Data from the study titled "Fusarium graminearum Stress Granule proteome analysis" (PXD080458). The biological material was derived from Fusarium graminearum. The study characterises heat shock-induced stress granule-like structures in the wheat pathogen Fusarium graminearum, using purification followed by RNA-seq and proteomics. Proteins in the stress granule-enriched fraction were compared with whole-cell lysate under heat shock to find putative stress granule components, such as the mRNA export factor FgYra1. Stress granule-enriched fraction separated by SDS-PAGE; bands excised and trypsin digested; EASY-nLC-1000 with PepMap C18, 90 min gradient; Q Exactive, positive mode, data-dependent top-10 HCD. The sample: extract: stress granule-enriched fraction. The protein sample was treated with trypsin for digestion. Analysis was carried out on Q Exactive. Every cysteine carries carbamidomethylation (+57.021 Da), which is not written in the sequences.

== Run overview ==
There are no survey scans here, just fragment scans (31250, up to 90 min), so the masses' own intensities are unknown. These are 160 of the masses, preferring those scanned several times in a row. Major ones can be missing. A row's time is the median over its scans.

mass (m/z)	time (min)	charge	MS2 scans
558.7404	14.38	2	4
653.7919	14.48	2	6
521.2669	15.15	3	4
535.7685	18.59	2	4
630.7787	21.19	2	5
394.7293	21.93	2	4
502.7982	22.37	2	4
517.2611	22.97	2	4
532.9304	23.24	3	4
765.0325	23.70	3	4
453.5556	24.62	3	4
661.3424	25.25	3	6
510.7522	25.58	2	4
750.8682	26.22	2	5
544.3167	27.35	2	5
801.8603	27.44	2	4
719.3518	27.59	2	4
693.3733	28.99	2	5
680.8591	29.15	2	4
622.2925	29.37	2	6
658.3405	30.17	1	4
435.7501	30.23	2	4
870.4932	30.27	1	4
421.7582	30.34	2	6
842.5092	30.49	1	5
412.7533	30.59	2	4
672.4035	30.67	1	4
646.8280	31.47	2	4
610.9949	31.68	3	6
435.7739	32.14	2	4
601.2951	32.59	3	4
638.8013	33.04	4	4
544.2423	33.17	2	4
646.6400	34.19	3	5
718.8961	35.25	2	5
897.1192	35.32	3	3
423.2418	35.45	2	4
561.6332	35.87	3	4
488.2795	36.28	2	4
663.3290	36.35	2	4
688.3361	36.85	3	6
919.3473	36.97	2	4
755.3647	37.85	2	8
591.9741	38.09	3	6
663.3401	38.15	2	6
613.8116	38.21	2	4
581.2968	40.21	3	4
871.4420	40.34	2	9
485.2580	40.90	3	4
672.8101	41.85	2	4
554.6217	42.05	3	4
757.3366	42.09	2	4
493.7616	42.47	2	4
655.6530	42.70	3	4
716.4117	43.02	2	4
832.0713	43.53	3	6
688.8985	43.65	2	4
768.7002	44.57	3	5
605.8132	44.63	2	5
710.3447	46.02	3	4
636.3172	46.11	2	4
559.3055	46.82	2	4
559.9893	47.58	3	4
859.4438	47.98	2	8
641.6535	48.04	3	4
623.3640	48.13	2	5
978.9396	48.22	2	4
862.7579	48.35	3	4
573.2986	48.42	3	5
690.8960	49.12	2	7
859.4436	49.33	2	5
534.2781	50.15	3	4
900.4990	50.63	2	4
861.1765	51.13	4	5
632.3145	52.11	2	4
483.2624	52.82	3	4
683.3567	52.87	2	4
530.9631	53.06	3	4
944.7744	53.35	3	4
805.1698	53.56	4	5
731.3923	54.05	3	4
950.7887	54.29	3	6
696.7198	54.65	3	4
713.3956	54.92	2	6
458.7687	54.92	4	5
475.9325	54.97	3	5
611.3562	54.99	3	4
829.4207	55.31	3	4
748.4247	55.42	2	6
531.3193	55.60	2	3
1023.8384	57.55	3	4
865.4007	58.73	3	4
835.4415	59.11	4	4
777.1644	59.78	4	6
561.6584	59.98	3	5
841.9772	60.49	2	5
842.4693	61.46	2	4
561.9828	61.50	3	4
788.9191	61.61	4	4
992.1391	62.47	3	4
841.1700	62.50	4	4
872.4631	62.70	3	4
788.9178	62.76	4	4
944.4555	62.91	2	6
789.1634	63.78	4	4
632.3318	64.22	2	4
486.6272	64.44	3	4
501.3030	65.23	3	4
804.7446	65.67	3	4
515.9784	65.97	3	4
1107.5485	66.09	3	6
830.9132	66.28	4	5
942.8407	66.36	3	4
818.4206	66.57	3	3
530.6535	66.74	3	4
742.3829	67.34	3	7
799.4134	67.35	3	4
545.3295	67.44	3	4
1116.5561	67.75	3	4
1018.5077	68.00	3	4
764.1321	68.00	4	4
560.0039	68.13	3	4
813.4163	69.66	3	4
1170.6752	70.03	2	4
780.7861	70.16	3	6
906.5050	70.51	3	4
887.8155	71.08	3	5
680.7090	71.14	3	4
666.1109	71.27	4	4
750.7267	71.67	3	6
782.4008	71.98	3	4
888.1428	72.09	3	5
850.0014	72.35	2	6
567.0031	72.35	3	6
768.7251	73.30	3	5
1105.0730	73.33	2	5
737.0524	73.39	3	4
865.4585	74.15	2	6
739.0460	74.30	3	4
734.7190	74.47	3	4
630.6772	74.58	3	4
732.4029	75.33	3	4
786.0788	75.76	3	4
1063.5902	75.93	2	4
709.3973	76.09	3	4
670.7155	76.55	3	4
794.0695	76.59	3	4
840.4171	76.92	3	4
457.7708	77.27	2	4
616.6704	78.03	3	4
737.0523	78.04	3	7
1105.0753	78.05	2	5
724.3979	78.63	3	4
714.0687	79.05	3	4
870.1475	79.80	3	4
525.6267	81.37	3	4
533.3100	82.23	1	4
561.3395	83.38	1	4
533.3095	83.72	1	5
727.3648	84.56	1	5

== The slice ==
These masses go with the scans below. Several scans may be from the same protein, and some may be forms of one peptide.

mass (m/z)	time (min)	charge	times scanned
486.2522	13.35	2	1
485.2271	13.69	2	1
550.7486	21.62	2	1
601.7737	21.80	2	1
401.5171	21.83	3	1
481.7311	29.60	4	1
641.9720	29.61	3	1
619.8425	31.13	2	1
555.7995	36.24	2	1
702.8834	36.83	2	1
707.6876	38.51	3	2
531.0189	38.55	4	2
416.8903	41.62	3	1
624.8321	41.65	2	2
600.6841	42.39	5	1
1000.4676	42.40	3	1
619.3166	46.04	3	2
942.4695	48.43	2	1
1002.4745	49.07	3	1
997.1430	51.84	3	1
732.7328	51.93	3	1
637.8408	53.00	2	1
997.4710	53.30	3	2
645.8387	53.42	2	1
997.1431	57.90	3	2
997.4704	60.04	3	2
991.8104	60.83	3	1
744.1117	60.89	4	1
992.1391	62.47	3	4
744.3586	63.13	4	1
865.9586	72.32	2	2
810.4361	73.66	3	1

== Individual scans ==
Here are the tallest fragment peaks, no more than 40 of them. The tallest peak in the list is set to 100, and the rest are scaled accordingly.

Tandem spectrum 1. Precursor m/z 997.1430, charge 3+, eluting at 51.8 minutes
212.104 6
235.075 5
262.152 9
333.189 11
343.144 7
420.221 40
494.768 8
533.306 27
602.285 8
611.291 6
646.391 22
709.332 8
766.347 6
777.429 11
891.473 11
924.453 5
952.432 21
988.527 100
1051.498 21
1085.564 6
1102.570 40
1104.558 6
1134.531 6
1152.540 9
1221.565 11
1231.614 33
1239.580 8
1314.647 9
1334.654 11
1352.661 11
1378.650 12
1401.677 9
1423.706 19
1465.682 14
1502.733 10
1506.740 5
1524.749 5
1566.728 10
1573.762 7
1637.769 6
Potential peptides:
1) GTLEGHNGWVTSLATSM(+15.99)ENPNMLLSASR	near certain
Assigned peaks:
212.104 6 NP internal
235.075 5 SM(+15.99) internal
262.152 9 y2
333.189 11 y3
343.144 7 PNM internal
420.221 40 y4
494.768 8 y9++
533.306 27 y5
602.285 8 unknown
611.291 6 b12-H2O++
646.391 22 y6
709.332 8 b7
766.347 6 b8
777.429 11 y7
891.473 11 y8
924.453 5 unknown
952.432 21 b9
988.527 100 y9
1051.498 21 b10
1085.564 6 unknown
1102.570 40 y10
1104.558 6 unknown
1134.531 6 b11-H2O
1152.540 9 b11
1221.565 11 b12-H2O
1231.614 33 y11
1239.580 8 b12
1314.647 9 y12-CH4SO
1334.654 11 b13-H2O
1352.661 11 b13
1378.650 12 y12
1401.677 9 y13-CH4SO
1423.706 19 b14
1465.682 14 y13
1502.733 10 y14-CH4SO
1506.740 5 b15-H2O
1524.749 5 b15
1566.728 10 y14
1573.762 7 y15-CH4SO
1637.769 6 y15

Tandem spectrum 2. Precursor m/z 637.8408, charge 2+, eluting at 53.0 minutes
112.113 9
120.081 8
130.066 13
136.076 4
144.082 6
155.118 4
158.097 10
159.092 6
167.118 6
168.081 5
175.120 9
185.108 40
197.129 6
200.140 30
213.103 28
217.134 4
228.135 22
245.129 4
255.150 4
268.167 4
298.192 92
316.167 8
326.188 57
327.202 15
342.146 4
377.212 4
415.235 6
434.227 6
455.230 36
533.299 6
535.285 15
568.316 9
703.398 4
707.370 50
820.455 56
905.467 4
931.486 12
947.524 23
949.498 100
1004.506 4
Potential peptides:
1) (+26.02)-LWELATGTTTR	very likely
Assigned peaks:
112.113 9 a1
120.081 8 unknown
130.066 13 unknown
136.076 4 unknown
144.082 6 unknown
155.118 4 unknown
158.097 10 unknown
159.092 6 imm. W
167.118 6 unknown
168.081 5 unknown
175.120 9 y1
185.108 40 unknown
197.129 6 unknown
200.140 30 unknown
213.103 28 unknown
217.134 4 unknown
228.135 22 unknown
245.129 4 unknown
255.150 4 unknown
268.167 4 unknown
298.192 92 a2
316.167 8 unknown
326.188 57 b2
327.202 15 unknown
342.146 4 unknown
377.212 4 y3
415.235 6 unknown
434.227 6 unknown
455.230 36 b3
533.299 6 unknown
535.285 15 y5
568.316 9 b4
703.398 4 unknown
707.370 50 y7
820.455 56 y8
905.467 4 unknown
931.486 12 y9-H2O
947.524 23 unknown
949.498 100 y9
1004.506 4 unknown

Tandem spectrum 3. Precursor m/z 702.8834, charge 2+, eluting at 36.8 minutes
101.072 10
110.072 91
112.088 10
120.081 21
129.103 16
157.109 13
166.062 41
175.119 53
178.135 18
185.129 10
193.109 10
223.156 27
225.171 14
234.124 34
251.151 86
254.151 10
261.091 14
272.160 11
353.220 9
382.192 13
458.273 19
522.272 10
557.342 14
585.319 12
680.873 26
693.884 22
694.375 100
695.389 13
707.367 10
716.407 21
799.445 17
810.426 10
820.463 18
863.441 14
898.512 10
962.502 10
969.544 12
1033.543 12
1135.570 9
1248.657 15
Relative to scan 2, the neutral mass is about 130.09 Da heavier. Recurring here: that scan's y1, y7 and y8. Moved by the same mass: scan 2's b3 to 585.319 (b4 here).
Potential peptides:
1) RLWELATGTTTR	very likely
Assigned peaks:
101.072 10 unknown
110.072 91 unknown
112.088 10 imm. R-NH3
120.081 21 unknown
129.103 16 unknown
157.109 13 y1-H2O
166.062 41 unknown
175.119 53 y1
178.135 18 unknown
185.129 10 unknown
193.109 10 unknown
223.156 27 unknown
225.171 14 unknown
234.124 34 unknown
251.151 86 unknown
254.151 10 unknown
261.091 14 unknown
272.160 11 unknown
353.220 9 unknown
382.192 13 unknown
458.273 19 unknown
522.272 10 unknown
557.342 14 unknown
585.319 12 b4
680.873 26 unknown
693.884 22 precursor-H2O++
694.375 100 precursor-NH3++
695.389 13 unknown
707.367 10 y7
716.407 21 unknown
799.445 17 unknown
810.426 10 unknown
820.463 18 y8
863.441 14 unknown
898.512 10 unknown
962.502 10 unknown
969.544 12 unknown
1033.543 12 unknown
1135.570 9 y10
1248.657 15 y11

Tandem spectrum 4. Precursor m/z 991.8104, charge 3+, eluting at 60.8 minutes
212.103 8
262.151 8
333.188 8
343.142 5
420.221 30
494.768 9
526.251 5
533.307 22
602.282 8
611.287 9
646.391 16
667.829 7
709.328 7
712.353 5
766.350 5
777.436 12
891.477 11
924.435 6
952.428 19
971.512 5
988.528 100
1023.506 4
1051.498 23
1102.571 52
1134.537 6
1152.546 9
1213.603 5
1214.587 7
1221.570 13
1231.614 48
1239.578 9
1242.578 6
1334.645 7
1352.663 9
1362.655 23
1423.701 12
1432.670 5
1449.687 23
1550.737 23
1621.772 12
Against scan 1, the neutral mass is about 16.00 Da lighter. Recurring here: scan 1's y5, y6, y7, y8, y9, y9++, y10 and y11. Moved by the same mass: that scan's y12 to 1362.655, y13 to 1449.687, y14 to 1550.737, y15 to 1621.772.
Potential peptides:
1) GTLEGHNGWVTSLATSMENPNMLLSASR	near certain
Assigned peaks:
212.103 8 NP internal
262.151 8 y2
333.188 8 y3
343.142 5 PNM internal
420.221 30 y4
494.768 9 y9++
526.251 5 b10++
533.307 22 y5
602.282 8 unknown
611.287 9 b12-H2O++
646.391 16 y6
667.829 7 b13-H2O++
709.328 7 b7
712.353 5 b14++
766.350 5 b8
777.436 12 y7
891.477 11 y8
924.435 6 a9
952.428 19 b9
971.512 5 unknown
988.528 100 y9
1023.506 4 a10
1051.498 23 b10
1102.571 52 y10
1134.537 6 b11-H2O
1152.546 9 b11
1213.603 5 y11-H2O
1214.587 7 y11-NH3
1221.570 13 b12-H2O
1231.614 48 y11
1239.578 9 b12
1242.578 6 unknown
1334.645 7 b13-H2O
1352.663 9 b13
1362.655 23 y12
1423.701 12 b14
1432.670 5 y13-NH3
1449.687 23 y13
1550.737 23 y14
1621.772 12 y15

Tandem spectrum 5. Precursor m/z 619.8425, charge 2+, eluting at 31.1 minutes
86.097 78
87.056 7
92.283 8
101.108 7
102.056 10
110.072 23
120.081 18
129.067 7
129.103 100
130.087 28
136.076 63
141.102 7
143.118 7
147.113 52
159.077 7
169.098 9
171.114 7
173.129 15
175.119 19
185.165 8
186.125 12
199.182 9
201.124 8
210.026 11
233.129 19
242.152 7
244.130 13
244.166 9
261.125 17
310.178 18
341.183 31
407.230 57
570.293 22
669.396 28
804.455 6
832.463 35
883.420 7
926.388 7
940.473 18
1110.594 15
Potential peptides:
1) KGLAEAVYPYK	near certain
Assigned peaks:
86.097 78 imm. L/I
87.056 7 unknown
92.283 8 unknown
101.108 7 a1
102.056 10 imm. E
110.072 23 unknown
120.081 18 unknown
129.067 7 unknown
129.103 100 y1-H2O
130.087 28 y1-NH3
136.076 63 imm. Y
141.102 7 unknown
143.118 7 GL-CO internal
147.113 52 y1
159.077 7 unknown
169.098 9 b2-NH3
171.114 7 GL internal
173.129 15 unknown
175.119 19 unknown
185.165 8 unknown
186.125 12 b2
199.182 9 unknown
201.124 8 unknown
210.026 11 unknown
233.129 19 YP-CO internal
242.152 7 GLA internal
244.130 13 unknown
244.166 9 unknown
261.125 17 YP internal
310.178 18 y2
341.183 31 unknown
407.230 57 y3
570.293 22 y4
669.396 28 b7
804.455 6 unknown
832.463 35 b8
883.420 7 unknown
926.388 7 unknown
940.473 18 y8
1110.594 15 y10

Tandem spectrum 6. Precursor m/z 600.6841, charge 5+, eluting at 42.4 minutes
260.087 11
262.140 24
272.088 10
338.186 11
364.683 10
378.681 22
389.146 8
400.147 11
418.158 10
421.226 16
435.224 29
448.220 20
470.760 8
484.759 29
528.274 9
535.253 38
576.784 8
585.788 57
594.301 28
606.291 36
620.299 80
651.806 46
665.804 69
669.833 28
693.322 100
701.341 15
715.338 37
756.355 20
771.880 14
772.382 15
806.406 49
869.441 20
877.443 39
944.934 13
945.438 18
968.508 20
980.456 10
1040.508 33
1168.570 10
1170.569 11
Potential peptides:
1) SLHGHSHIVSDCVISSDGAYALSASWDK	near certain
Assigned peaks:
260.087 11 SDG internal
262.140 24 y2
272.088 10 unknown
338.186 11 b3
364.683 10 unknown
378.681 22 b7++
389.146 8 SWD internal
400.147 11 unknown
418.158 10 unknown
421.226 16 unknown
435.224 29 b8++
448.220 20 y3
470.760 8 unknown
484.759 29 b9++
528.274 9 b10++
535.253 38 y4
576.784 8 b11-H2O++
585.788 57 b11++
594.301 28 unknown
606.291 36 y5
620.299 80 unknown
651.806 46 unknown
665.804 69 b12++
669.833 28 unknown
693.322 100 y6
701.341 15 unknown
715.338 37 b13++
756.355 20 b7
771.880 14 b14++
772.382 15 b14++ iso1
806.406 49 y7
869.441 20 b8
877.443 39 y8
944.934 13 b18++
945.438 18 b18++ iso1
968.508 20 b9
980.456 10 b19++
1040.508 33 y9
1168.570 10 y11
1170.569 11 b11

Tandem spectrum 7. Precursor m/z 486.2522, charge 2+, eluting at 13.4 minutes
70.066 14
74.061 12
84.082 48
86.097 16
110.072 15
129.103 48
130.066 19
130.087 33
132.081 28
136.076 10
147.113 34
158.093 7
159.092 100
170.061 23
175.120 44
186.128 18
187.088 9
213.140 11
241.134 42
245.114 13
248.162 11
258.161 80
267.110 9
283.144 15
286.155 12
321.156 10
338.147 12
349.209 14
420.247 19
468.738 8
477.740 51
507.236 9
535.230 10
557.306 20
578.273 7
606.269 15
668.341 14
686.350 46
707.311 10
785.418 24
Potential peptides:
1) WVEHATTK	near certain
Assigned peaks:
70.066 14 unknown
74.061 12 imm. T
84.082 48 imm. K-NH3
86.097 16 unknown
110.072 15 imm. H
129.103 48 y1-H2O
130.066 19 unknown
130.087 33 y1-NH3
132.081 28 unknown
136.076 10 unknown
147.113 34 y1
158.093 7 unknown
159.092 100 imm. W
170.061 23 unknown
175.120 44 unknown
186.128 18 unknown
187.088 9 unknown
213.140 11 unknown
241.134 42 unknown
245.114 13 unknown
248.162 11 y2
258.161 80 a2
267.110 9 EH internal
283.144 15 unknown
286.155 12 b2
321.156 10 unknown
338.147 12 EHA internal
349.209 14 y3
420.247 19 y4
468.738 8 unknown
477.740 51 precursor-NH3++
507.236 9 unknown
535.230 10 unknown
557.306 20 y5
578.273 7 unknown
606.269 15 unknown
668.341 14 y6-H2O
686.350 46 y6
707.311 10 unknown
785.418 24 y7

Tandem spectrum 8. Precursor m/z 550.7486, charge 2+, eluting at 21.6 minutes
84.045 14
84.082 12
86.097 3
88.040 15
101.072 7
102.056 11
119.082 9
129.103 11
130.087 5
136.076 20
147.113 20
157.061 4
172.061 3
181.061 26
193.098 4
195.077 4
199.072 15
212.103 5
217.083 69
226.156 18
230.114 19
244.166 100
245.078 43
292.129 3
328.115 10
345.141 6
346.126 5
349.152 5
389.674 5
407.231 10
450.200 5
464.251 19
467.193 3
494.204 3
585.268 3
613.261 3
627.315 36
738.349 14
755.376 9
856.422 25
Potential peptides:
1) DETQYGYPK	near certain
Assigned peaks:
84.045 14 imm. E-H2O
84.082 12 imm. K-NH3
86.097 3 unknown
88.040 15 a1
101.072 7 imm. Q
102.056 11 imm. E
119.082 9 unknown
129.103 11 y1-H2O
130.087 5 y1-NH3
136.076 20 imm. Y
147.113 20 y1
157.061 4 unknown
172.061 3 unknown
181.061 26 unknown
193.098 4 unknown
195.077 4 unknown
199.072 15 unknown
212.103 5 TQ-H2O internal
217.083 69 a2
226.156 18 y2-H2O
230.114 19 TQ internal
244.166 100 y2
245.078 43 b2
292.129 3 QY internal
328.115 10 b3-H2O
345.141 6 unknown
346.126 5 b3
349.152 5 QYG internal
389.674 5 unknown
407.231 10 y3
450.200 5 TQYG internal
464.251 19 y4
467.193 3 unknown
494.204 3 unknown
585.268 3 unknown
613.261 3 unknown
627.315 36 y5
738.349 14 y6-NH3
755.376 9 y6
856.422 25 y7

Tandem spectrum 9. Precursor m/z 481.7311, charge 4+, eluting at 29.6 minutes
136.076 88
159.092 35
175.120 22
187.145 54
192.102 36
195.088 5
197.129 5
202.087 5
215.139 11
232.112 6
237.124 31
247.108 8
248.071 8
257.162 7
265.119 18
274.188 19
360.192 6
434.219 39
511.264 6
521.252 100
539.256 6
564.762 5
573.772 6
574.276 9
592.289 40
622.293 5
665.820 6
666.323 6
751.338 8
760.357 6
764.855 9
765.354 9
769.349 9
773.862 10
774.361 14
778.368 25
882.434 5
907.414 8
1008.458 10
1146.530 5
Potential peptides:
1) YTITDKGHTEWASCVR	near certain
Assigned peaks:
136.076 88 imm. Y
159.092 35 imm. W
175.120 22 y1
187.145 54 TI-CO internal
192.102 36 unknown
195.088 5 GH internal
197.129 5 TI-H2O internal
202.087 5 unknown
215.139 11 TI internal
232.112 6 unknown
237.124 31 a2
247.108 8 b2-H2O
248.071 8 SC internal
257.162 7 y2-NH3
265.119 18 b2
274.188 19 y2
360.192 6 b3-H2O
434.219 39 y3
511.264 6 unknown
521.252 100 y4
539.256 6 unknown
564.762 5 unknown
573.772 6 b10++
574.276 9 y5-H2O
592.289 40 y5
622.293 5 unknown
665.820 6 y11++
666.323 6 y11++ iso1
751.338 8 unknown
760.357 6 y6-H2O
764.855 9 y13-H2O++
765.354 9 y13-H2O++ iso1
769.349 9 unknown
773.862 10 y13++
774.361 14 y13++ iso1
778.368 25 y6
882.434 5 unknown
907.414 8 y7
1008.458 10 y8
1146.530 5 unknown

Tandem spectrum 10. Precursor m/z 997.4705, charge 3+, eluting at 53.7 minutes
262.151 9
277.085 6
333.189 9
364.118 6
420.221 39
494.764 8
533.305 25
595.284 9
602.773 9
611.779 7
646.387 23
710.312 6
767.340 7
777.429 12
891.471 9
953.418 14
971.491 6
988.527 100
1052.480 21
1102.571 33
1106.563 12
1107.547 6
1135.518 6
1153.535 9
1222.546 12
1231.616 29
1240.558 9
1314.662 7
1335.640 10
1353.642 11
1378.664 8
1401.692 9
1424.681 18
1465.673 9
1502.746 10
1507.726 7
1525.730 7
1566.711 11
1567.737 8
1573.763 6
Relative to scan 1, this peptide measures about 0.98 Da heavier. Shared peaks include scan 1's y7, y8, y9, y9++, y10, y11, y13 and y14. Moved by the same mass: scan 1's b7 to 710.312, b8 to 767.340, b9 to 953.418, b10 to 1052.480, b11 to 1153.535.
Potential peptides:
1) GTLEGHN(+0.98)GWVTSLATSM(+15.99)ENPNMLLSASR	near certain
Assigned peaks:
262.151 9 y2
277.085 6 M(+15.99)E internal
333.189 9 y3
364.118 6 SM(+15.99)E internal
420.221 39 y4
494.764 8 y9++
533.305 25 y5
595.284 9 b6
602.773 9 unknown
611.779 7 b12-H2O++
646.387 23 y6
710.312 6 b7
767.340 7 b8
777.429 12 y7
891.471 9 y8
953.418 14 b9
971.491 6 y9-NH3
988.527 100 y9
1052.480 21 b10
1102.571 33 y10
1106.563 12 unknown
1107.547 6 unknown
1135.518 6 b11-H2O
1153.535 9 b11
1222.546 12 b12-H2O
1231.616 29 y11
1240.558 9 b12
1314.662 7 unknown
1335.640 10 b13-H2O
1353.642 11 b13
1378.664 8 unknown
1401.692 9 unknown
1424.681 18 b14
1465.673 9 y13
1502.746 10 unknown
1507.726 7 b15-H2O
1525.730 7 b15
1566.711 11 y14
1567.737 8 unknown
1573.763 6 y15-CH4SO

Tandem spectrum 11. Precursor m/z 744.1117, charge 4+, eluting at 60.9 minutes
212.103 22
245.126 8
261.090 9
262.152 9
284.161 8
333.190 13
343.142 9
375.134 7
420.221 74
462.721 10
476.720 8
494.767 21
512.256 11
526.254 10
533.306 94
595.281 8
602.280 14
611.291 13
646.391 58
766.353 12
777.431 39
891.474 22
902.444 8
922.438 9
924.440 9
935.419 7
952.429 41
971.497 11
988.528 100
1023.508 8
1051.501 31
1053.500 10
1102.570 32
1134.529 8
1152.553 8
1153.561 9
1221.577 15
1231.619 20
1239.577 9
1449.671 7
Same neutral mass as scan 4, at another charge and at about the same time. Shared peaks include scan 4's y5, y6, y7, y8, y9, y9++, y10 and y11.
Potential peptides:
1) GTLEGHNGWVTSLATSMENPNMLLSASR	near certain
Assigned peaks:
212.103 22 NP internal
245.126 8 y2-NH3
261.090 9 ME internal
262.152 9 y2
284.161 8 unknown
333.190 13 y3
343.142 9 PNM internal
375.134 7 MEN internal
420.221 74 y4
462.721 10 unknown
476.720 8 b9++
494.767 21 y9++
512.256 11 unknown
526.254 10 b10++
533.306 94 y5
595.281 8 b6
602.280 14 unknown
611.291 13 b12-H2O++
646.391 58 y6
766.353 12 b8
777.431 39 y7
891.474 22 y8
902.444 8 y17-H2O++
922.438 9 unknown
924.440 9 a9
935.419 7 unknown
952.429 41 b9
971.497 11 y9-NH3
988.528 100 y9
1023.508 8 a10
1051.501 31 b10
1053.500 10 unknown
1102.570 32 y10
1134.529 8 b11-H2O
1152.553 8 b11
1153.561 9 b11 iso1
1221.577 15 b12-H2O
1231.619 20 y11
1239.577 9 b12
1449.671 7 unknown

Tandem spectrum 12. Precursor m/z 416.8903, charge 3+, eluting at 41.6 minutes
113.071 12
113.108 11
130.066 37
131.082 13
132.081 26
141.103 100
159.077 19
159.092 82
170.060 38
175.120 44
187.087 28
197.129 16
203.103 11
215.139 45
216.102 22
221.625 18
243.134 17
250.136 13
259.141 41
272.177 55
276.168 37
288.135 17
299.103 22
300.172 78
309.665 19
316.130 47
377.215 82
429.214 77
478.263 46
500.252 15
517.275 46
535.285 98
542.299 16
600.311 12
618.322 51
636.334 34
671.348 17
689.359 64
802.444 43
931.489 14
Compared with scan 2, this peptide measures about 26.02 Da lighter. Shared peaks include scan 2's y1, y3 and y5. Moved by the same mass: scan 2's b2 to 300.172, b3 to 429.214, b4 to 542.299.
Potential peptides:
1) LWELATGTTTR	near certain
Assigned peaks:
113.071 12 unknown
113.108 11 unknown
130.066 37 unknown
131.082 13 TG-CO internal
132.081 26 unknown
141.103 100 unknown
159.077 19 TG internal
159.092 82 imm. W
170.060 38 unknown
175.120 44 y1
187.087 28 unknown
197.129 16 unknown
203.103 11 TT internal
215.139 45 EL-CO internal
216.102 22 unknown
221.625 18 unknown
243.134 17 EL internal
250.136 13 unknown
259.141 41 y2-NH3
272.177 55 a2
276.168 37 y2
288.135 17 WE-CO internal
299.103 22 unknown
300.172 78 b2
309.665 19 y6-H2O++
316.130 47 WE internal
377.215 82 y3
429.214 77 b3
478.263 46 y4
500.252 15 WELA internal
517.275 46 y5-H2O
535.285 98 y5
542.299 16 b4
600.311 12 unknown
618.322 51 y6-H2O
636.334 34 y6
671.348 17 unknown
689.359 64 y7-H2O
802.444 43 y8-H2O
931.489 14 y9-H2O

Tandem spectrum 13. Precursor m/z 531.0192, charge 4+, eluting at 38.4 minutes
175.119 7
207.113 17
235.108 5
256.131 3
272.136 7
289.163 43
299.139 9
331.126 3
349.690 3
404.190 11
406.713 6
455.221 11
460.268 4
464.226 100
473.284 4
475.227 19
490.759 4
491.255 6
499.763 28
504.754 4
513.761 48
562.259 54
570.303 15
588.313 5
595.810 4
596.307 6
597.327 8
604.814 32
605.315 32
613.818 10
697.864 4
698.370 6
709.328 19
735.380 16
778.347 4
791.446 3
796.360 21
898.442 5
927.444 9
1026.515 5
Potential peptides:
1) RFVGHTNDVLSVSFSADNR	near certain
Assigned peaks:
175.119 7 y1
207.113 17 SF-CO internal
235.108 5 SF internal
256.131 3 unknown
272.136 7 y2-NH3
289.163 43 y2
299.139 9 unknown
331.126 3 TND internal
349.690 3 b6++
404.190 11 y3
406.713 6 b7++
455.221 11 b8-H2O++
460.268 4 b4
464.226 100 b8++
473.284 4 unknown
475.227 19 y4
490.759 4 unknown
491.255 6 unknown
499.763 28 unknown
504.754 4 b9-H2O++
513.761 48 b9++
562.259 54 y5
570.303 15 b10++
588.313 5 unknown
595.810 4 unknown
596.307 6 unknown
597.327 8 b5
604.814 32 b11-H2O++
605.315 32 b11-H2O++ iso1
613.818 10 b11++
697.864 4 b13-H2O++
698.370 6 b6
709.328 19 y6
735.380 16 unknown
778.347 4 y7-H2O
791.446 3 unknown
796.360 21 y7
898.442 5 unknown
927.444 9 b8
1026.515 5 b9
Probable co-eluting peptide: YYFDNIAR (2+, m/z 531.26): 473.284 -> y4, 588.313 -> y5, 735.380 -> y6, 898.442 -> y7

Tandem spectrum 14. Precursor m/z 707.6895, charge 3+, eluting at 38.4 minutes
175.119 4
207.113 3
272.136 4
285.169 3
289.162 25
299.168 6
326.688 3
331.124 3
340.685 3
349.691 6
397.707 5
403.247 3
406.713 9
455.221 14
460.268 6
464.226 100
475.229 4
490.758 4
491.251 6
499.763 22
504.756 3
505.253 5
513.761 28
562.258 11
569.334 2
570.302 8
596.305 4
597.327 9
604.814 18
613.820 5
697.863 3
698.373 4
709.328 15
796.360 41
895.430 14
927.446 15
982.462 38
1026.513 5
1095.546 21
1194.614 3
The same neutral mass as scan 13, in a different charge state and at about the same time. Shared peaks include scan 13's b10++, b11++, y1, y2, y4, y5, y6 and y7.
Potential peptides:
1) RFVGHTNDVLSVSFSADNR	near certain
Assigned peaks:
175.119 4 y1
207.113 3 unknown
272.136 4 y2-NH3
285.169 3 unknown
289.162 25 y2
299.168 6 b5++
326.688 3 unknown
331.124 3 TND internal
340.685 3 b6-H2O++
349.691 6 b6++
397.707 5 b7-H2O++
403.247 3 b3
406.713 9 b7++
455.221 14 b8-H2O++
460.268 6 b4
464.226 100 b8++
475.229 4 y4
490.758 4 unknown
491.251 6 unknown
499.763 22 unknown
504.756 3 b9-H2O++
505.253 5 b9-NH3++
513.761 28 b9++
562.258 11 y5
569.334 2 a5
570.302 8 b10++
596.305 4 unknown
597.327 9 b5
604.814 18 b11-H2O++
613.820 5 b11++
697.863 3 b13-H2O++
698.373 4 b6
709.328 15 y6
796.360 41 y7
895.430 14 y8
927.446 15 b8
982.462 38 y9
1026.513 5 b9
1095.546 21 y10
1194.614 3 y11

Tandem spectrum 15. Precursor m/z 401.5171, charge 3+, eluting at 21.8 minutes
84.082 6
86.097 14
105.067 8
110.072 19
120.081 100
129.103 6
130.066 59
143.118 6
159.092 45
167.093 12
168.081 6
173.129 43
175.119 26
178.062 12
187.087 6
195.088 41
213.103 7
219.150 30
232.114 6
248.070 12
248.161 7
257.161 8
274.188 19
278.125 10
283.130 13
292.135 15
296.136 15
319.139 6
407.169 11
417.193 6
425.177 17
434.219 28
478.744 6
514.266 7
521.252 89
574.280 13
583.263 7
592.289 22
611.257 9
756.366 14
Compared with scan 9, the neutral mass is about 721.37 Da lighter. Recurring here: that scan's y1, y2, y3, y4 and y5.
Potential peptides:
1) GHTEWASCVR	near certain
Assigned peaks:
84.082 6 unknown
86.097 14 unknown
105.067 8 unknown
110.072 19 imm. H
120.081 100 unknown
129.103 6 unknown
130.066 59 unknown
143.118 6 unknown
159.092 45 imm. W
167.093 12 a2
168.081 6 unknown
173.129 43 unknown
175.119 26 y1
178.062 12 unknown
187.087 6 unknown
195.088 41 b2
213.103 7 unknown
219.150 30 unknown
232.114 6 unknown
248.070 12 SC internal
248.161 7 unknown
257.161 8 y2-NH3
274.188 19 y2
278.125 10 b3-H2O
283.130 13 unknown
292.135 15 unknown
296.136 15 b3
319.139 6 unknown
407.169 11 b4-H2O
417.193 6 y3-NH3
425.177 17 b4
434.219 28 y3
478.744 6 unknown
514.266 7 unknown
521.252 89 y4
574.280 13 y5-H2O
583.263 7 a5
592.289 22 y5
611.257 9 b5
756.366 14 unknown

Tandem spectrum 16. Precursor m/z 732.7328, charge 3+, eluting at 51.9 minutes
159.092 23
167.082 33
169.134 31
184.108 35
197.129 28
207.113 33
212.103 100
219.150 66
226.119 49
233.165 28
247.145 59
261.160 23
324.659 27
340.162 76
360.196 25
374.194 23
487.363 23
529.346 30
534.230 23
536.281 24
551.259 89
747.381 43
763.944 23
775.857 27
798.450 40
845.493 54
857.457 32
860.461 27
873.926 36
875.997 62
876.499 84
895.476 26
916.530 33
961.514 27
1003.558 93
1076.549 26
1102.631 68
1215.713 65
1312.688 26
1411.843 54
Potential peptides:
1) FSPNPQNPVIVSAGWDKLVK	very likely
Assigned peaks:
159.092 23 imm. W
167.082 33 unknown
169.134 31 unknown
184.108 35 unknown
197.129 28 unknown
207.113 33 a2
212.103 100 unknown
219.150 66 unknown
226.119 49 unknown
233.165 28 unknown
247.145 59 unknown
261.160 23 unknown
324.659 27 unknown
340.162 76 NPQ internal
360.196 25 unknown
374.194 23 unknown
487.363 23 y4
529.346 30 unknown
534.230 23 unknown
536.281 24 PQNPV internal
551.259 89 PNPQN internal
747.381 43 unknown
763.944 23 unknown
775.857 27 unknown
798.450 40 unknown
845.493 54 y7
857.457 32 unknown
860.461 27 unknown
873.926 36 unknown
875.997 62 y16++
876.499 84 y16++ iso1
895.476 26 unknown
916.530 33 y8
961.514 27 unknown
1003.558 93 y9
1076.549 26 b10-H2O
1102.631 68 y10
1215.713 65 y11
1312.688 26 unknown
1411.843 54 y13

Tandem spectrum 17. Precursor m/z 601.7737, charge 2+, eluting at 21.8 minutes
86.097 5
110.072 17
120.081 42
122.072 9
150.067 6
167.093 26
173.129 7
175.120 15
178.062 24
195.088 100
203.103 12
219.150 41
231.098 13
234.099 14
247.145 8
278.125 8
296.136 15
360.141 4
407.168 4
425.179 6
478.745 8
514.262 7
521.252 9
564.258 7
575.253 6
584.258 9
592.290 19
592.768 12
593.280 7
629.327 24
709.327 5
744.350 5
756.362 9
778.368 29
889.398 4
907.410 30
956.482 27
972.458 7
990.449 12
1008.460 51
The same neutral mass as scan 15, in a different charge state and at about the same time. Recurring here: scan 15's b2, b3, b4, y1, y4 and y5.
Potential peptides:
1) GHTEWASCVR	near certain
Assigned peaks:
86.097 5 unknown
110.072 17 imm. H
120.081 42 unknown
122.072 9 unknown
150.067 6 unknown
167.093 26 a2
173.129 7 unknown
175.120 15 y1
178.062 24 unknown
195.088 100 b2
203.103 12 TE-CO internal
219.150 41 unknown
231.098 13 TE internal
234.099 14 unknown
247.145 8 unknown
278.125 8 b3-H2O
296.136 15 b3
360.141 4 unknown
407.168 4 b4-H2O
425.179 6 b4
478.745 8 unknown
514.262 7 unknown
521.252 9 y4
564.258 7 y9-H2O++
575.253 6 unknown
584.258 9 unknown
592.290 19 y5
592.768 12 precursor-H2O++
593.280 7 unknown
629.327 24 unknown
709.327 5 unknown
744.350 5 unknown
756.362 9 unknown
778.368 29 y6
889.398 4 y7-H2O
907.410 30 y7
956.482 27 unknown
972.458 7 unknown
990.449 12 y8-H2O
1008.460 51 y8

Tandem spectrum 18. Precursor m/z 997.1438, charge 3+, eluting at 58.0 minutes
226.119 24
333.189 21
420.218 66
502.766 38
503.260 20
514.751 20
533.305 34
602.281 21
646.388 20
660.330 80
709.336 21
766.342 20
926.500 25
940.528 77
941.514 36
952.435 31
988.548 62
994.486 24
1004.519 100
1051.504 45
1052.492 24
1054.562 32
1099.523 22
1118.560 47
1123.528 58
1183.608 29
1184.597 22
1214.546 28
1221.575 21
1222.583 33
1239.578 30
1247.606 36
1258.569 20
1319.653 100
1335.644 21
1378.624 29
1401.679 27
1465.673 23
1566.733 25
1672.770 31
Same precursor as scan 1, but 6 min later. A modification may sit on another residue here, which would move the fragments between the two sites. The peaks in common include that scan's b12, y3, y4, y5, y6, y12, y13 and y14.
Potential peptides:
1) GTLEGHNGWVTSLATSMENPNM(+15.99)LLSASR	near certain
Assigned peaks:
226.119 24 unknown
333.189 21 y3
420.218 66 y4
502.766 38 y9++
503.260 20 unknown
514.751 20 unknown
533.305 34 y5
602.281 21 unknown
646.388 20 y6
660.330 80 unknown
709.336 21 b7
766.342 20 b8
926.500 25 unknown
940.528 77 y9-CH4SO
941.514 36 unknown
952.435 31 b9
988.548 62 unknown
994.486 24 unknown
1004.519 100 y9
1051.504 45 b10
1052.492 24 unknown
1054.562 32 y10-CH4SO
1099.523 22 unknown
1118.560 47 y10
1123.528 58 unknown
1183.608 29 y11-CH4SO
1184.597 22 unknown
1214.546 28 unknown
1221.575 21 b12-H2O
1222.583 33 unknown
1239.578 30 b12
1247.606 36 y11
1258.569 20 unknown
1319.653 100 unknown
1335.644 21 b13-NH3
1378.624 29 y12
1401.679 27 y13-CH4SO
1465.673 23 y13
1566.733 25 y14
1672.770 31 unknown

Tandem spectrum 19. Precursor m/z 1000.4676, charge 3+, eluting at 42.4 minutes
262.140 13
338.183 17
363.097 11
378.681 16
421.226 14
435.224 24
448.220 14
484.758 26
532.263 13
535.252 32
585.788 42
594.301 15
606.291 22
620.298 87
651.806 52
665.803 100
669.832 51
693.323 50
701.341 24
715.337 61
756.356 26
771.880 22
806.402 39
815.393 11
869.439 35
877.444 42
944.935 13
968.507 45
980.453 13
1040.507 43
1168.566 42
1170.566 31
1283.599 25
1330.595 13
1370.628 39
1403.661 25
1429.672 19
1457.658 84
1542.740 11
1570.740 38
The same neutral mass as scan 6, in a different charge state and at about the same time. Recurring here: scan 6's y3, y4, y5, y6, y7, y8, y9 and y11.
Potential peptides:
1) SLHGHSHIVSDCVISSDGAYALSASWDK	near certain
Assigned peaks:
262.140 13 y2
338.183 17 b3
363.097 11 SDC internal
378.681 16 b7++
421.226 14 unknown
435.224 24 b8++
448.220 14 y3
484.758 26 b9++
532.263 13 b5
535.252 32 y4
585.788 42 b11++
594.301 15 unknown
606.291 22 y5
620.298 87 unknown
651.806 52 unknown
665.803 100 b12++
669.832 51 unknown
693.323 50 y6
701.341 24 unknown
715.337 61 b13++
756.356 26 b7
771.880 22 b14++
806.402 39 y7
815.393 11 b15++
869.439 35 b8
877.444 42 y8
944.935 13 b18++
968.507 45 b9
980.453 13 b19++
1040.507 43 y9
1168.566 42 y11
1170.566 31 b11
1283.599 25 y12
1330.595 13 b12
1370.628 39 y13
1403.661 25 unknown
1429.672 19 b13
1457.658 84 y14
1542.740 11 b14
1570.740 38 y15

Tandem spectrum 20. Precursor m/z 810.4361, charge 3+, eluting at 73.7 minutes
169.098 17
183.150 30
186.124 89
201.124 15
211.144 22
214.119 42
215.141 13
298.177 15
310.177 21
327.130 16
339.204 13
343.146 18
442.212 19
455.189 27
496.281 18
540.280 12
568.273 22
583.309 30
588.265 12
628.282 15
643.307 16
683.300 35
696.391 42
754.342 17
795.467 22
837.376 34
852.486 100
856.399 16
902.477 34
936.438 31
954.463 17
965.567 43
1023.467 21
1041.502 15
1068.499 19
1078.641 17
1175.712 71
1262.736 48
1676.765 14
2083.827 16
Potential peptides:
1) NVPDNQLDATVSPLLGVISSVYK	near certain
Assigned peaks:
169.098 17 unknown
183.150 30 PL-CO internal
186.124 89 a2
201.124 15 TV internal
211.144 22 PL internal
214.119 42 b2
215.141 13 unknown
298.177 15 SPL internal
310.177 21 y2
327.130 16 PDN internal
339.204 13 unknown
343.146 18 unknown
442.212 19 unknown
455.189 27 PDNQ internal
496.281 18 y4
540.280 12 unknown
568.273 22 PDNQL internal
583.309 30 y5
588.265 12 unknown
628.282 15 unknown
643.307 16 unknown
683.300 35 PDNQLD internal
696.391 42 y6
754.342 17 unknown
795.467 22 y7
837.376 34 unknown
852.486 100 y8
856.399 16 unknown
902.477 34 unknown
936.438 31 unknown
954.463 17 unknown
965.567 43 y9
1023.467 21 unknown
1041.502 15 unknown
1068.499 19 b10
1078.641 17 y10
1175.712 71 y11
1262.736 48 y12
1676.765 14 unknown
2083.827 16 unknown

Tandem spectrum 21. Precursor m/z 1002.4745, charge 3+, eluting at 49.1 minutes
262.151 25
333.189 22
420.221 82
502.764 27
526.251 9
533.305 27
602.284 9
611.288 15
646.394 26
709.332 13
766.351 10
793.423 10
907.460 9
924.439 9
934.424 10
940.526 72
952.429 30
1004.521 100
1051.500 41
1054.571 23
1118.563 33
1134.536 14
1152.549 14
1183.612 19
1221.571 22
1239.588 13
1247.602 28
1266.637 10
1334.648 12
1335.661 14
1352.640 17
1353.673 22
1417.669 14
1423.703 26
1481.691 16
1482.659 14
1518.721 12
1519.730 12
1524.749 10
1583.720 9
Against scan 18, this peptide measures about 15.99 Da heavier. Shared peaks include that scan's y3, y4, y5, y6, y9, y9++, y10 and y11. Shifted by that mass: scan 18's y13 to 1481.691.
Potential peptides:
1) GTLEGHNGWVTSLATSM(+15.99)ENPNM(+15.99)LLSASR	near certain
Assigned peaks:
262.151 25 y2
333.189 22 y3
420.221 82 y4
502.764 27 y9++
526.251 9 b10++
533.305 27 y5
602.284 9 unknown
611.288 15 b12-H2O++
646.394 26 y6
709.332 13 b7
766.351 10 b8
793.423 10 y7
907.460 9 y8
924.439 9 a9
934.424 10 b9-H2O
940.526 72 y9-CH4SO
952.429 30 b9
1004.521 100 y9
1051.500 41 b10
1054.571 23 y10-CH4SO
1118.563 33 y10
1134.536 14 b11-H2O
1152.549 14 b11
1183.612 19 y11-CH4SO
1221.571 22 b12-H2O
1239.588 13 b12
1247.602 28 y11
1266.637 10 unknown
1334.648 12 b13-H2O
1335.661 14 b13-H2O iso1
1352.640 17 b13
1353.673 22 unknown
1417.669 14 y13-CH4SO
1423.703 26 b14
1481.691 16 y13
1482.659 14 unknown
1518.721 12 y14-CH4SO
1519.730 12 y14-CH4SO iso1
1524.749 10 b15
1583.720 9 unknown

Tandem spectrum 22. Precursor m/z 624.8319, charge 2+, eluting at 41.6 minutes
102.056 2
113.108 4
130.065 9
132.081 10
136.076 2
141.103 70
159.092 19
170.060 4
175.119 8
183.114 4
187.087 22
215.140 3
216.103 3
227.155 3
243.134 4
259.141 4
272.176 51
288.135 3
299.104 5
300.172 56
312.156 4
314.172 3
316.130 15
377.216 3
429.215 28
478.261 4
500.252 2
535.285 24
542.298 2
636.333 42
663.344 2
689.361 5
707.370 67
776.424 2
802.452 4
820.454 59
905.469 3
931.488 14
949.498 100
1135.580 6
The same neutral mass as scan 12, in a different charge state and at about the same time. Shared peaks include scan 12's b2, b3, b4, y1, y3, y4, y5 and y6.
Potential peptides:
1) LWELATGTTTR	near certain
Assigned peaks:
102.056 2 imm. E
113.108 4 unknown
130.065 9 unknown
132.081 10 unknown
136.076 2 unknown
141.103 70 unknown
159.092 19 imm. W
170.060 4 unknown
175.119 8 y1
183.114 4 unknown
187.087 22 unknown
215.140 3 EL-CO internal
216.103 3 unknown
227.155 3 unknown
243.134 4 EL internal
259.141 4 y2-NH3
272.176 51 a2
288.135 3 WE-CO internal
299.104 5 unknown
300.172 56 b2
312.156 4 unknown
314.172 3 ELA internal
316.130 15 WE internal
377.216 3 y3
429.215 28 b3
478.261 4 y4
500.252 2 WELA internal
535.285 24 y5
542.298 2 b4
636.333 42 y6
663.344 2 unknown
689.361 5 y7-H2O
707.370 67 y7
776.424 2 unknown
802.452 4 unknown
820.454 59 y8
905.469 3 unknown
931.488 14 y9-H2O
949.498 100 y9
1135.580 6 y10

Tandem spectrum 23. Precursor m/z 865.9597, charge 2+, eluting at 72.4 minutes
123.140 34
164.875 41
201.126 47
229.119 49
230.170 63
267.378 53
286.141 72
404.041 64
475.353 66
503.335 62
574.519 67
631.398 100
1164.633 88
Potential peptides:
1) DLGIASELWDPVFIR	toss-up
Assigned peaks:
123.140 34 unknown
164.875 41 unknown
201.126 47 a2
229.119 49 b2
230.170 63 unknown
267.378 53 unknown
286.141 72 b3
404.041 64 unknown
475.353 66 unknown
503.335 62 unknown
574.519 67 unknown
631.398 100 y5
1164.633 88 unknown

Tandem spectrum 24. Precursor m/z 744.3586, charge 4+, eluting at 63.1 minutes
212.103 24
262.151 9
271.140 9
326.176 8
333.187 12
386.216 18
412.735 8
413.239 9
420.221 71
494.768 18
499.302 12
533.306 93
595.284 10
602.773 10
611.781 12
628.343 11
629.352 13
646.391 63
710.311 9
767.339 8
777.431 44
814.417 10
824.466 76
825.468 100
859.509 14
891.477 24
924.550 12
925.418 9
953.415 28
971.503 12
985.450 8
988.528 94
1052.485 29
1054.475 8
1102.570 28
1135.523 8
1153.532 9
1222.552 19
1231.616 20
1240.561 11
Against scan 11, the neutral mass is about 0.99 Da heavier. Shared peaks include that scan's y5, y6, y7, y8, y9, y9++, y10 and y11. Moved by the same mass: that scan's b8 to 767.339, b9 to 953.415, b10 to 1052.485, b11 to 1153.532, b12 to 1240.561.
Potential peptides:
1) GTLEGHN(+0.98)GWVTSLATSMENPNMLLSASR	very likely
Assigned peaks:
212.103 24 NP internal
262.151 9 y2
271.140 9 unknown
326.176 8 unknown
333.187 12 y3
386.216 18 unknown
412.735 8 unknown
413.239 9 unknown
420.221 71 y4
494.768 18 y9++
499.302 12 unknown
533.306 93 y5
595.284 10 b6
602.773 10 unknown
611.781 12 b12-H2O++
628.343 11 unknown
629.352 13 unknown
646.391 63 y6
710.311 9 b7
767.339 8 b8
777.431 44 y7
814.417 10 unknown
824.466 76 unknown
825.468 100 unknown
859.509 14 unknown
891.477 24 y8
924.550 12 unknown
925.418 9 a9
953.415 28 b9
971.503 12 y9-NH3
985.450 8 unknown
988.528 94 y9
1052.485 29 b10
1054.475 8 unknown
1102.570 28 y10
1135.523 8 b11-H2O
1153.532 9 b11
1222.552 19 b12-H2O
1231.616 20 y11
1240.561 11 b12

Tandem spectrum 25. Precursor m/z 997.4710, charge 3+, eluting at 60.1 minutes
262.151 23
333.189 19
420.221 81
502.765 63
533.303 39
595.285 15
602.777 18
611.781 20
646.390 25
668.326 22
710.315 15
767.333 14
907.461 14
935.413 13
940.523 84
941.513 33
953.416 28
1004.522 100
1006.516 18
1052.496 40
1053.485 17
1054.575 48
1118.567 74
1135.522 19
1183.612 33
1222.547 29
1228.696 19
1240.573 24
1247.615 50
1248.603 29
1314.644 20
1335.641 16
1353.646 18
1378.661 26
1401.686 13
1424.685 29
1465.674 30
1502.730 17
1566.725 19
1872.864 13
Same precursor as scan 10, but 6 min later. A modification may sit on another residue here, which would move the fragments between the two sites. The peaks in common include that scan's b14, y2, y3, y4, y5, y6, y13 and y14.
Potential peptides:
1) GTLEGHN(+0.98)GWVTSLATSMENPNM(+15.99)LLSASR	very likely
Assigned peaks:
262.151 23 y2
333.189 19 y3
420.221 81 y4
502.765 63 y9++
533.303 39 y5
595.285 15 b6
602.777 18 unknown
611.781 20 b12-H2O++
646.390 25 y6
668.326 22 b13-H2O++
710.315 15 b7
767.333 14 b8
907.461 14 y8
935.413 13 b9-H2O
940.523 84 y9-CH4SO
941.513 33 unknown
953.416 28 b9
1004.522 100 y9
1006.516 18 unknown
1052.496 40 b10
1053.485 17 unknown
1054.575 48 unknown
1118.567 74 y10
1135.522 19 b11-H2O
1183.612 33 y11-CH4SO
1222.547 29 b12-H2O
1228.696 19 unknown
1240.573 24 b12
1247.615 50 y11
1248.603 29 unknown
1314.644 20 y12-CH4SO
1335.641 16 b13-H2O
1353.646 18 b13
1378.661 26 y12
1401.686 13 y13-CH4SO
1424.685 29 b14
1465.674 30 y13
1502.730 17 y14-CH4SO
1566.725 19 y14
1872.864 13 b18

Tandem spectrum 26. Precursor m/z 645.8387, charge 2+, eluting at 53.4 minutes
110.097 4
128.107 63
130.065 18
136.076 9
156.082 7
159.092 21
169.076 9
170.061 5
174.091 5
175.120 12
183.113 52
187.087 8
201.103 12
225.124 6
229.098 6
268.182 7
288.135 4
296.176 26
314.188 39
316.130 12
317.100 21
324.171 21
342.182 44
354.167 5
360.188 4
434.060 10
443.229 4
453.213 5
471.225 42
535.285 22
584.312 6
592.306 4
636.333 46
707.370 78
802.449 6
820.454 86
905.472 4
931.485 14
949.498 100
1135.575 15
Against scan 22, the neutral mass is about 42.01 Da heavier. The peaks in common include that scan's y1, y5, y6, y7, y8, y9 and y10. Moved by the same mass: scan 22's b2 to 342.182, b3 to 471.225, b4 to 584.312.
Potential peptides:
1) (+42.01)-LWELATGTTTR	likely
Assigned peaks:
110.097 4 unknown
128.107 63 a1
130.065 18 unknown
136.076 9 unknown
156.082 7 unknown
159.092 21 imm. W
169.076 9 unknown
170.061 5 unknown
174.091 5 unknown
175.120 12 y1
183.113 52 unknown
187.087 8 unknown
201.103 12 unknown
225.124 6 unknown
229.098 6 unknown
268.182 7 unknown
288.135 4 WE-CO internal
296.176 26 unknown
314.188 39 a2
316.130 12 WE internal
317.100 21 unknown
324.171 21 b2-H2O
342.182 44 b2
354.167 5 unknown
360.188 4 y3-NH3
434.060 10 unknown
443.229 4 a3
453.213 5 b3-H2O
471.225 42 b3
535.285 22 y5
584.312 6 b4
592.306 4 unknown
636.333 46 y6
707.370 78 y7
802.449 6 y8-H2O
820.454 86 y8
905.472 4 unknown
931.485 14 y9-H2O
949.498 100 y9
1135.575 15 y10

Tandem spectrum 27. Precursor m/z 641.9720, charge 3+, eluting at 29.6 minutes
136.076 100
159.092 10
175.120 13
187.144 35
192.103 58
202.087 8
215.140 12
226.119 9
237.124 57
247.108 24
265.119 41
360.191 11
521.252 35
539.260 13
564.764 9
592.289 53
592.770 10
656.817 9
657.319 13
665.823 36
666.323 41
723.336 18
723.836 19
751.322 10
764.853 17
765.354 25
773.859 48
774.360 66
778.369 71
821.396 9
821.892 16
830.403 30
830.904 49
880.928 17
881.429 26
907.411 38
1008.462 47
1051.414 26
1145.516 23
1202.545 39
Same neutral mass as scan 9, in a different charge state and at about the same time. Shared peaks include scan 9's y1, y4, y5, y6, y7, y8, y11++ and y13++.
Potential peptides:
1) YTITDKGHTEWASCVR	near certain
Assigned peaks:
136.076 100 imm. Y
159.092 10 imm. W
175.120 13 y1
187.144 35 TI-CO internal
192.103 58 unknown
202.087 8 unknown
215.140 12 TI internal
226.119 9 unknown
237.124 57 a2
247.108 24 b2-H2O
265.119 41 b2
360.191 11 b3-H2O
521.252 35 y4
539.260 13 unknown
564.764 9 unknown
592.289 53 y5
592.770 10 y10-H2O++
656.817 9 y11-H2O++
657.319 13 y11-H2O++ iso1
665.823 36 y11++
666.323 41 y11++ iso1
723.336 18 y12++
723.836 19 y12++ iso1
751.322 10 unknown
764.853 17 y13-H2O++
765.354 25 y13-NH3++
773.859 48 y13++
774.360 66 y13++ iso1
778.369 71 y6
821.396 9 y14-H2O++
821.892 16 y14-NH3++
830.403 30 y14++
830.904 49 y14++ iso1
880.928 17 y15++
881.429 26 y15++ iso1
907.411 38 y7
1008.462 47 y8
1051.414 26 unknown
1145.516 23 y9
1202.545 39 y10

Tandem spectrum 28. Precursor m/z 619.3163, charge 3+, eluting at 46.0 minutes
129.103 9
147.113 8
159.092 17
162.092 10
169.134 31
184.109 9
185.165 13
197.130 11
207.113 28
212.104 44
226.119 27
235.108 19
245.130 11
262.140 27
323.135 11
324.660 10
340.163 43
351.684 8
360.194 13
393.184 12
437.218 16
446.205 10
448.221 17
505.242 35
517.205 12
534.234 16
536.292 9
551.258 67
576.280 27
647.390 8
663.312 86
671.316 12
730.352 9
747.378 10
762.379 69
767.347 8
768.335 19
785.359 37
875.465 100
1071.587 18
Against scan 16, the neutral mass is about 340.25 Da lighter. Shifted by that mass: that scan's y4 to 147.113 (y1 here), y7 to 505.242 (y4 here), y8 to 576.280 (y5 here), y9 to 663.312 (y6 here), y10 to 762.379 (y7 here).
Potential peptides:
1) FSPNPQNPVIVSAGWDK	near certain
Assigned peaks:
129.103 9 y1-H2O
147.113 8 y1
159.092 17 imm. W
162.092 10 unknown
169.134 31 PV-CO internal
184.109 9 PN-CO internal
185.165 13 unknown
197.130 11 PV internal
207.113 28 a2
212.104 44 PN internal
226.119 27 PQ internal
235.108 19 b2
245.130 11 unknown
262.140 27 y2
323.135 11 unknown
324.660 10 unknown
340.163 43 NPQ internal
351.684 8 unknown
360.194 13 unknown
393.184 12 unknown
437.218 16 PNPQ internal
446.205 10 b4
448.221 17 y3
505.242 35 y4
517.205 12 unknown
534.234 16 unknown
536.292 9 y10++
551.258 67 PNPQN internal
576.280 27 y5
647.390 8 unknown
663.312 86 y6
671.316 12 b6
730.352 9 unknown
747.378 10 unknown
762.379 69 y7
767.347 8 b7-H2O
768.335 19 b7-NH3
785.359 37 b7
875.465 100 y8
1071.587 18 y10

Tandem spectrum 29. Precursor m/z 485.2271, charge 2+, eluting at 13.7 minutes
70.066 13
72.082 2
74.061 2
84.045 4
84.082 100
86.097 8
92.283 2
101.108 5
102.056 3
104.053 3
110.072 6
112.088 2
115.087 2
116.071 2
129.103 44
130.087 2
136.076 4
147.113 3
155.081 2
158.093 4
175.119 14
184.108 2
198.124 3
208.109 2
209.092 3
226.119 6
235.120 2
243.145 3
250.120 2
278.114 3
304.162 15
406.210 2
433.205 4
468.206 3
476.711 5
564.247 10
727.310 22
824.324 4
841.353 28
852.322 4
Potential peptides:
1) KNYMEER	near certain
Assigned peaks:
70.066 13 unknown
72.082 2 unknown
74.061 2 unknown
84.045 4 imm. E-H2O
84.082 100 imm. K-NH3
86.097 8 unknown
92.283 2 unknown
101.108 5 a1
102.056 3 imm. E
104.053 3 imm. M
110.072 6 unknown
112.088 2 imm. R-NH3
115.087 2 unknown
116.071 2 unknown
129.103 44 unknown
130.087 2 unknown
136.076 4 imm. Y
147.113 3 unknown
155.081 2 unknown
158.093 4 y1-NH3
175.119 14 y1
184.108 2 unknown
198.124 3 unknown
208.109 2 unknown
209.092 3 unknown
226.119 6 b2-NH3
235.120 2 unknown
243.145 3 b2
250.120 2 unknown
278.114 3 unknown
304.162 15 y2
406.210 2 b3
433.205 4 y3
468.206 3 unknown
476.711 5 precursor-NH3++
564.247 10 y4
727.310 22 y5
824.324 4 y6-NH3
841.353 28 y6
852.322 4 unknown

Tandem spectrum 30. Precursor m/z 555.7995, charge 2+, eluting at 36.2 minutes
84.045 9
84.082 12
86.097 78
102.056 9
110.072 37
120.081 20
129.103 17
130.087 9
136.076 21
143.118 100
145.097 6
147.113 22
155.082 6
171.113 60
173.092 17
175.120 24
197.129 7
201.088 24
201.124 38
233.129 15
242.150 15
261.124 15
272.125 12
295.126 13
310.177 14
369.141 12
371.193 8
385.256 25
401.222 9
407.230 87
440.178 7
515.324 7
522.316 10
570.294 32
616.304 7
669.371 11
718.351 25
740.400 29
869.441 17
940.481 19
Against scan 5, the neutral mass is about 128.09 Da lighter. Recurring here: that scan's y1, y2, y3, y4 and y8.
Potential peptides:
1) GLAEAVYPYK	very likely
Assigned peaks:
84.045 9 imm. E-H2O
84.082 12 imm. K-NH3
86.097 78 imm. L/I
102.056 9 imm. E
110.072 37 unknown
120.081 20 unknown
129.103 17 y1-H2O
130.087 9 y1-NH3
136.076 21 imm. Y
143.118 100 a2
145.097 6 unknown
147.113 22 y1
155.082 6 unknown
171.113 60 b2
173.092 17 AE-CO internal
175.120 24 unknown
197.129 7 unknown
201.088 24 AE internal
201.124 38 unknown
233.129 15 YP-CO internal
242.150 15 b3
261.124 15 YP internal
272.125 12 AEA internal
295.126 13 unknown
310.177 14 y2
369.141 12 unknown
371.193 8 b4
385.256 25 unknown
401.222 9 unknown
407.230 87 y3
440.178 7 unknown
515.324 7 unknown
522.316 10 unknown
570.294 32 y4
616.304 7 unknown
669.371 11 unknown
718.351 25 unknown
740.400 29 y6
869.441 17 y7
940.481 19 y8

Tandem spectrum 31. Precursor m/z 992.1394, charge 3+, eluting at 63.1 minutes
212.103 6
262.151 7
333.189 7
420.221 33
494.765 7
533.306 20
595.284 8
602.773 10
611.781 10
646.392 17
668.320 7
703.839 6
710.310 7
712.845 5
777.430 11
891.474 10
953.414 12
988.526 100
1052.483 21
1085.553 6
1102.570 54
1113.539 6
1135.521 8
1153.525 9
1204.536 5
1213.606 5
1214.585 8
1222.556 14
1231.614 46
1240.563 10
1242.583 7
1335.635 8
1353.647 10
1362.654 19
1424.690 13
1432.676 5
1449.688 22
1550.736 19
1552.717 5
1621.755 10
The same neutral mass as scan 24, at another charge and at about the same time. The peaks in common include scan 24's y5, y6, y7, y8, y9, y9++, y10 and y11.
Potential peptides:
1) GTLEGHN(+0.98)GWVTSLATSMENPNMLLSASR	near certain
Assigned peaks:
212.103 6 NP internal
262.151 7 y2
333.189 7 y3
420.221 33 y4
494.765 7 y9++
533.306 20 y5
595.284 8 b6
602.773 10 unknown
611.781 10 b12-H2O++
646.392 17 y6
668.320 7 b13-H2O++
703.839 6 b14-H2O++
710.310 7 b7
712.845 5 b14++
777.430 11 y7
891.474 10 y8
953.414 12 b9
988.526 100 y9
1052.483 21 b10
1085.553 6 y10-NH3
1102.570 54 y10
1113.539 6 unknown
1135.521 8 b11-H2O
1153.525 9 b11
1204.536 5 unknown
1213.606 5 y11-H2O
1214.585 8 y11-NH3
1222.556 14 b12-H2O
1231.614 46 y11
1240.563 10 b12
1242.583 7 unknown
1335.635 8 b13-H2O
1353.647 10 b13
1362.654 19 y12
1424.690 13 b14
1432.676 5 unknown
1449.688 22 y13
1550.736 19 y14
1552.717 5 unknown
1621.755 10 unknown

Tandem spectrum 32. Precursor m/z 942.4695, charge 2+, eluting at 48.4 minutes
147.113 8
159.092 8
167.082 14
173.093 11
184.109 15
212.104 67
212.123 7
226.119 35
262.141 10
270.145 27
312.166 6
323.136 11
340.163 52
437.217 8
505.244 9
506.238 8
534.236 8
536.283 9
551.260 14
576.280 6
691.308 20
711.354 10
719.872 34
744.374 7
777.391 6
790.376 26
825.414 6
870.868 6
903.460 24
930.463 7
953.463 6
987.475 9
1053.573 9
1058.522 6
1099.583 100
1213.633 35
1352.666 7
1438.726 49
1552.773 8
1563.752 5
Relative to scan 28, this peptide measures about 28.00 Da heavier. Recurring here: scan 28's y1, y2, y4 and y5. Moved by the same mass: that scan's y6 to 691.308, y7 to 790.376, y8 to 903.460, y10 to 1099.583.
Potential peptides:
1) FSPNPQNPVIVS(+27.99)AGWDK	very likely
Assigned peaks:
147.113 8 y1
159.092 8 imm. W
167.082 14 unknown
173.093 11 unknown
184.109 15 PN-CO internal
212.104 67 PN internal
212.123 7 unknown
226.119 35 PQ internal
262.141 10 y2
270.145 27 unknown
312.166 6 unknown
323.136 11 unknown
340.163 52 NPQ internal
437.217 8 PNPQ internal
505.244 9 y4
506.238 8 unknown
534.236 8 unknown
536.283 9 PQNPV internal
551.260 14 PNPQN internal
576.280 6 y5
691.308 20 y6
711.354 10 y13-NH3++
719.872 34 y13++
744.374 7 unknown
777.391 6 unknown
790.376 26 y7
825.414 6 y15++
870.868 6 unknown
903.460 24 y8
930.463 7 unknown
953.463 6 unknown
987.475 9 unknown
1053.573 9 unknown
1058.522 6 unknown
1099.583 100 y10
1213.633 35 y11
1352.666 7 unknown
1438.726 49 y13
1552.773 8 y14
1563.752 5 unknown

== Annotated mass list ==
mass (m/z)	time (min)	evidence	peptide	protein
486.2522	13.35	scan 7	WVEHATTK	Mitochondrial genome maintenance protein MGM101 (A0A4U9F0P9)
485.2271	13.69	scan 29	KNYMEER	Mitochondrial genome maintenance protein MGM101 (A0A4U9F0P9)
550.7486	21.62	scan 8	DETQYGYPK	Uncharacterized protein (A0A2H3H159)
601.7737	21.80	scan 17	GHTEWASCVR	Uncharacterized protein (A0A2H3H159)
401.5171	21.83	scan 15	GHTEWASCVR	Uncharacterized protein (A0A2H3H159)
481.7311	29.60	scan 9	YTITDKGHTEWASCVR	Uncharacterized protein (A0A2H3H159)
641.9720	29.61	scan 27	YTITDKGHTEWASCVR	Uncharacterized protein (A0A2H3H159)
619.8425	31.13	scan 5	KGLAEAVYPYK	Mitochondrial genome maintenance protein MGM101 (A0A4U9F0P9)
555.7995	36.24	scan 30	GLAEAVYPYK	Mitochondrial genome maintenance protein MGM101 (A0A4U9F0P9)
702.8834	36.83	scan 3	RLWELATGTTTR	Uncharacterized protein (A0A2H3H159)
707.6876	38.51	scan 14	RFVGHTNDVLSVSFSADNR	Uncharacterized protein (A0A2H3H159)
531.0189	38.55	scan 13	RFVGHTNDVLSVSFSADNR	Uncharacterized protein (A0A2H3H159)
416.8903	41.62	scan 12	LWELATGTTTR	Uncharacterized protein (A0A2H3H159)
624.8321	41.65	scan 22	LWELATGTTTR	Uncharacterized protein (A0A2H3H159)
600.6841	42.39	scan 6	SLHGHSHIVSDCVISSDGAYALSASWDK	Uncharacterized protein (A0A2H3H159)
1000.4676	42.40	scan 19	SLHGHSHIVSDCVISSDGAYALSASWDK	Uncharacterized protein (A0A2H3H159)
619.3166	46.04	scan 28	FSPNPQNPVIVSAGWDK	Uncharacterized protein (A0A2H3H159)
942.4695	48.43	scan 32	FSPNPQNPVIVS(+27.99)AGWDK	Uncharacterized protein (A0A2H3H159)
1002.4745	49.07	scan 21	GTLEGHNGWVTSLATSM(+15.99)ENPNM(+15.99)LLSASR	Uncharacterized protein (A0A2H3H159)
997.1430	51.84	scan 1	GTLEGHNGWVTSLATSM(+15.99)ENPNMLLSASR	Uncharacterized protein (A0A2H3H159)
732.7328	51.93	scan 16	FSPNPQNPVIVSAGWDKLVK	Uncharacterized protein (A0A2H3H159)
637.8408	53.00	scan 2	(+26.02)-LWELATGTTTR	Uncharacterized protein (A0A2H3H159)
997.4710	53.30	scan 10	GTLEGHN(+0.98)GWVTSLATSM(+15.99)ENPNMLLSASR	Uncharacterized protein (A0A2H3H159)
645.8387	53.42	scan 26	(+42.01)-LWELATGTTTR (uncertain)	Uncharacterized protein (A0A2H3H159), if the peptide is right
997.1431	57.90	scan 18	GTLEGHNGWVTSLATSMENPNM(+15.99)LLSASR	Uncharacterized protein (A0A2H3H159)
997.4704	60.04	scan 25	GTLEGHN(+0.98)GWVTSLATSMENPNM(+15.99)LLSASR	Uncharacterized protein (A0A2H3H159)
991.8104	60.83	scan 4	GTLEGHNGWVTSLATSMENPNMLLSASR	Uncharacterized protein (A0A2H3H159)
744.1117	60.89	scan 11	GTLEGHNGWVTSLATSMENPNMLLSASR	Uncharacterized protein (A0A2H3H159)
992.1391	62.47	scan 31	GTLEGHN(+0.98)GWVTSLATSMENPNMLLSASR	Uncharacterized protein (A0A2H3H159)
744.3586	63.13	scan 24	GTLEGHN(+0.98)GWVTSLATSMENPNMLLSASR	Uncharacterized protein (A0A2H3H159)
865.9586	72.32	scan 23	DLGIASELWDPVFIR (uncertain)	Mitochondrial genome maintenance protein MGM101 (A0A4U9F0P9), if the peptide is right
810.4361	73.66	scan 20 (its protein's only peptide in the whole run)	NVPDNQLDATVSPLLGVISSVYK	Guanine nucleotide exchange factor synembryn (A0A4U9ER28) (rests on one peptide)

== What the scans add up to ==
- Scans 1, 2, 3, 4, 6, 8, 9, 10, 11, 12, 13, 14, 15, 16, 17, 18, 19, 21, 22, 24, 25, 27, 28, 31 and 32: 10 peptides of Uncharacterized protein (FUG_LOCUS179154, A0A2H3H159, Gibberella zeae). These scans cover residues 9-36, 48-56, 58-85, 88-118 and 140-175 of its 316 residues. Scan 26 may belong here too.
- Scans 5, 7, 29 and 30: 4 peptides of Mitochondrial genome maintenance protein MGM101 (FUG_LOCUS839, A0A4U9F0P9, Gibberella zeae). These scans cover residues 353-367 and 376-386 of its 388 residues. Scan 23 may belong here too.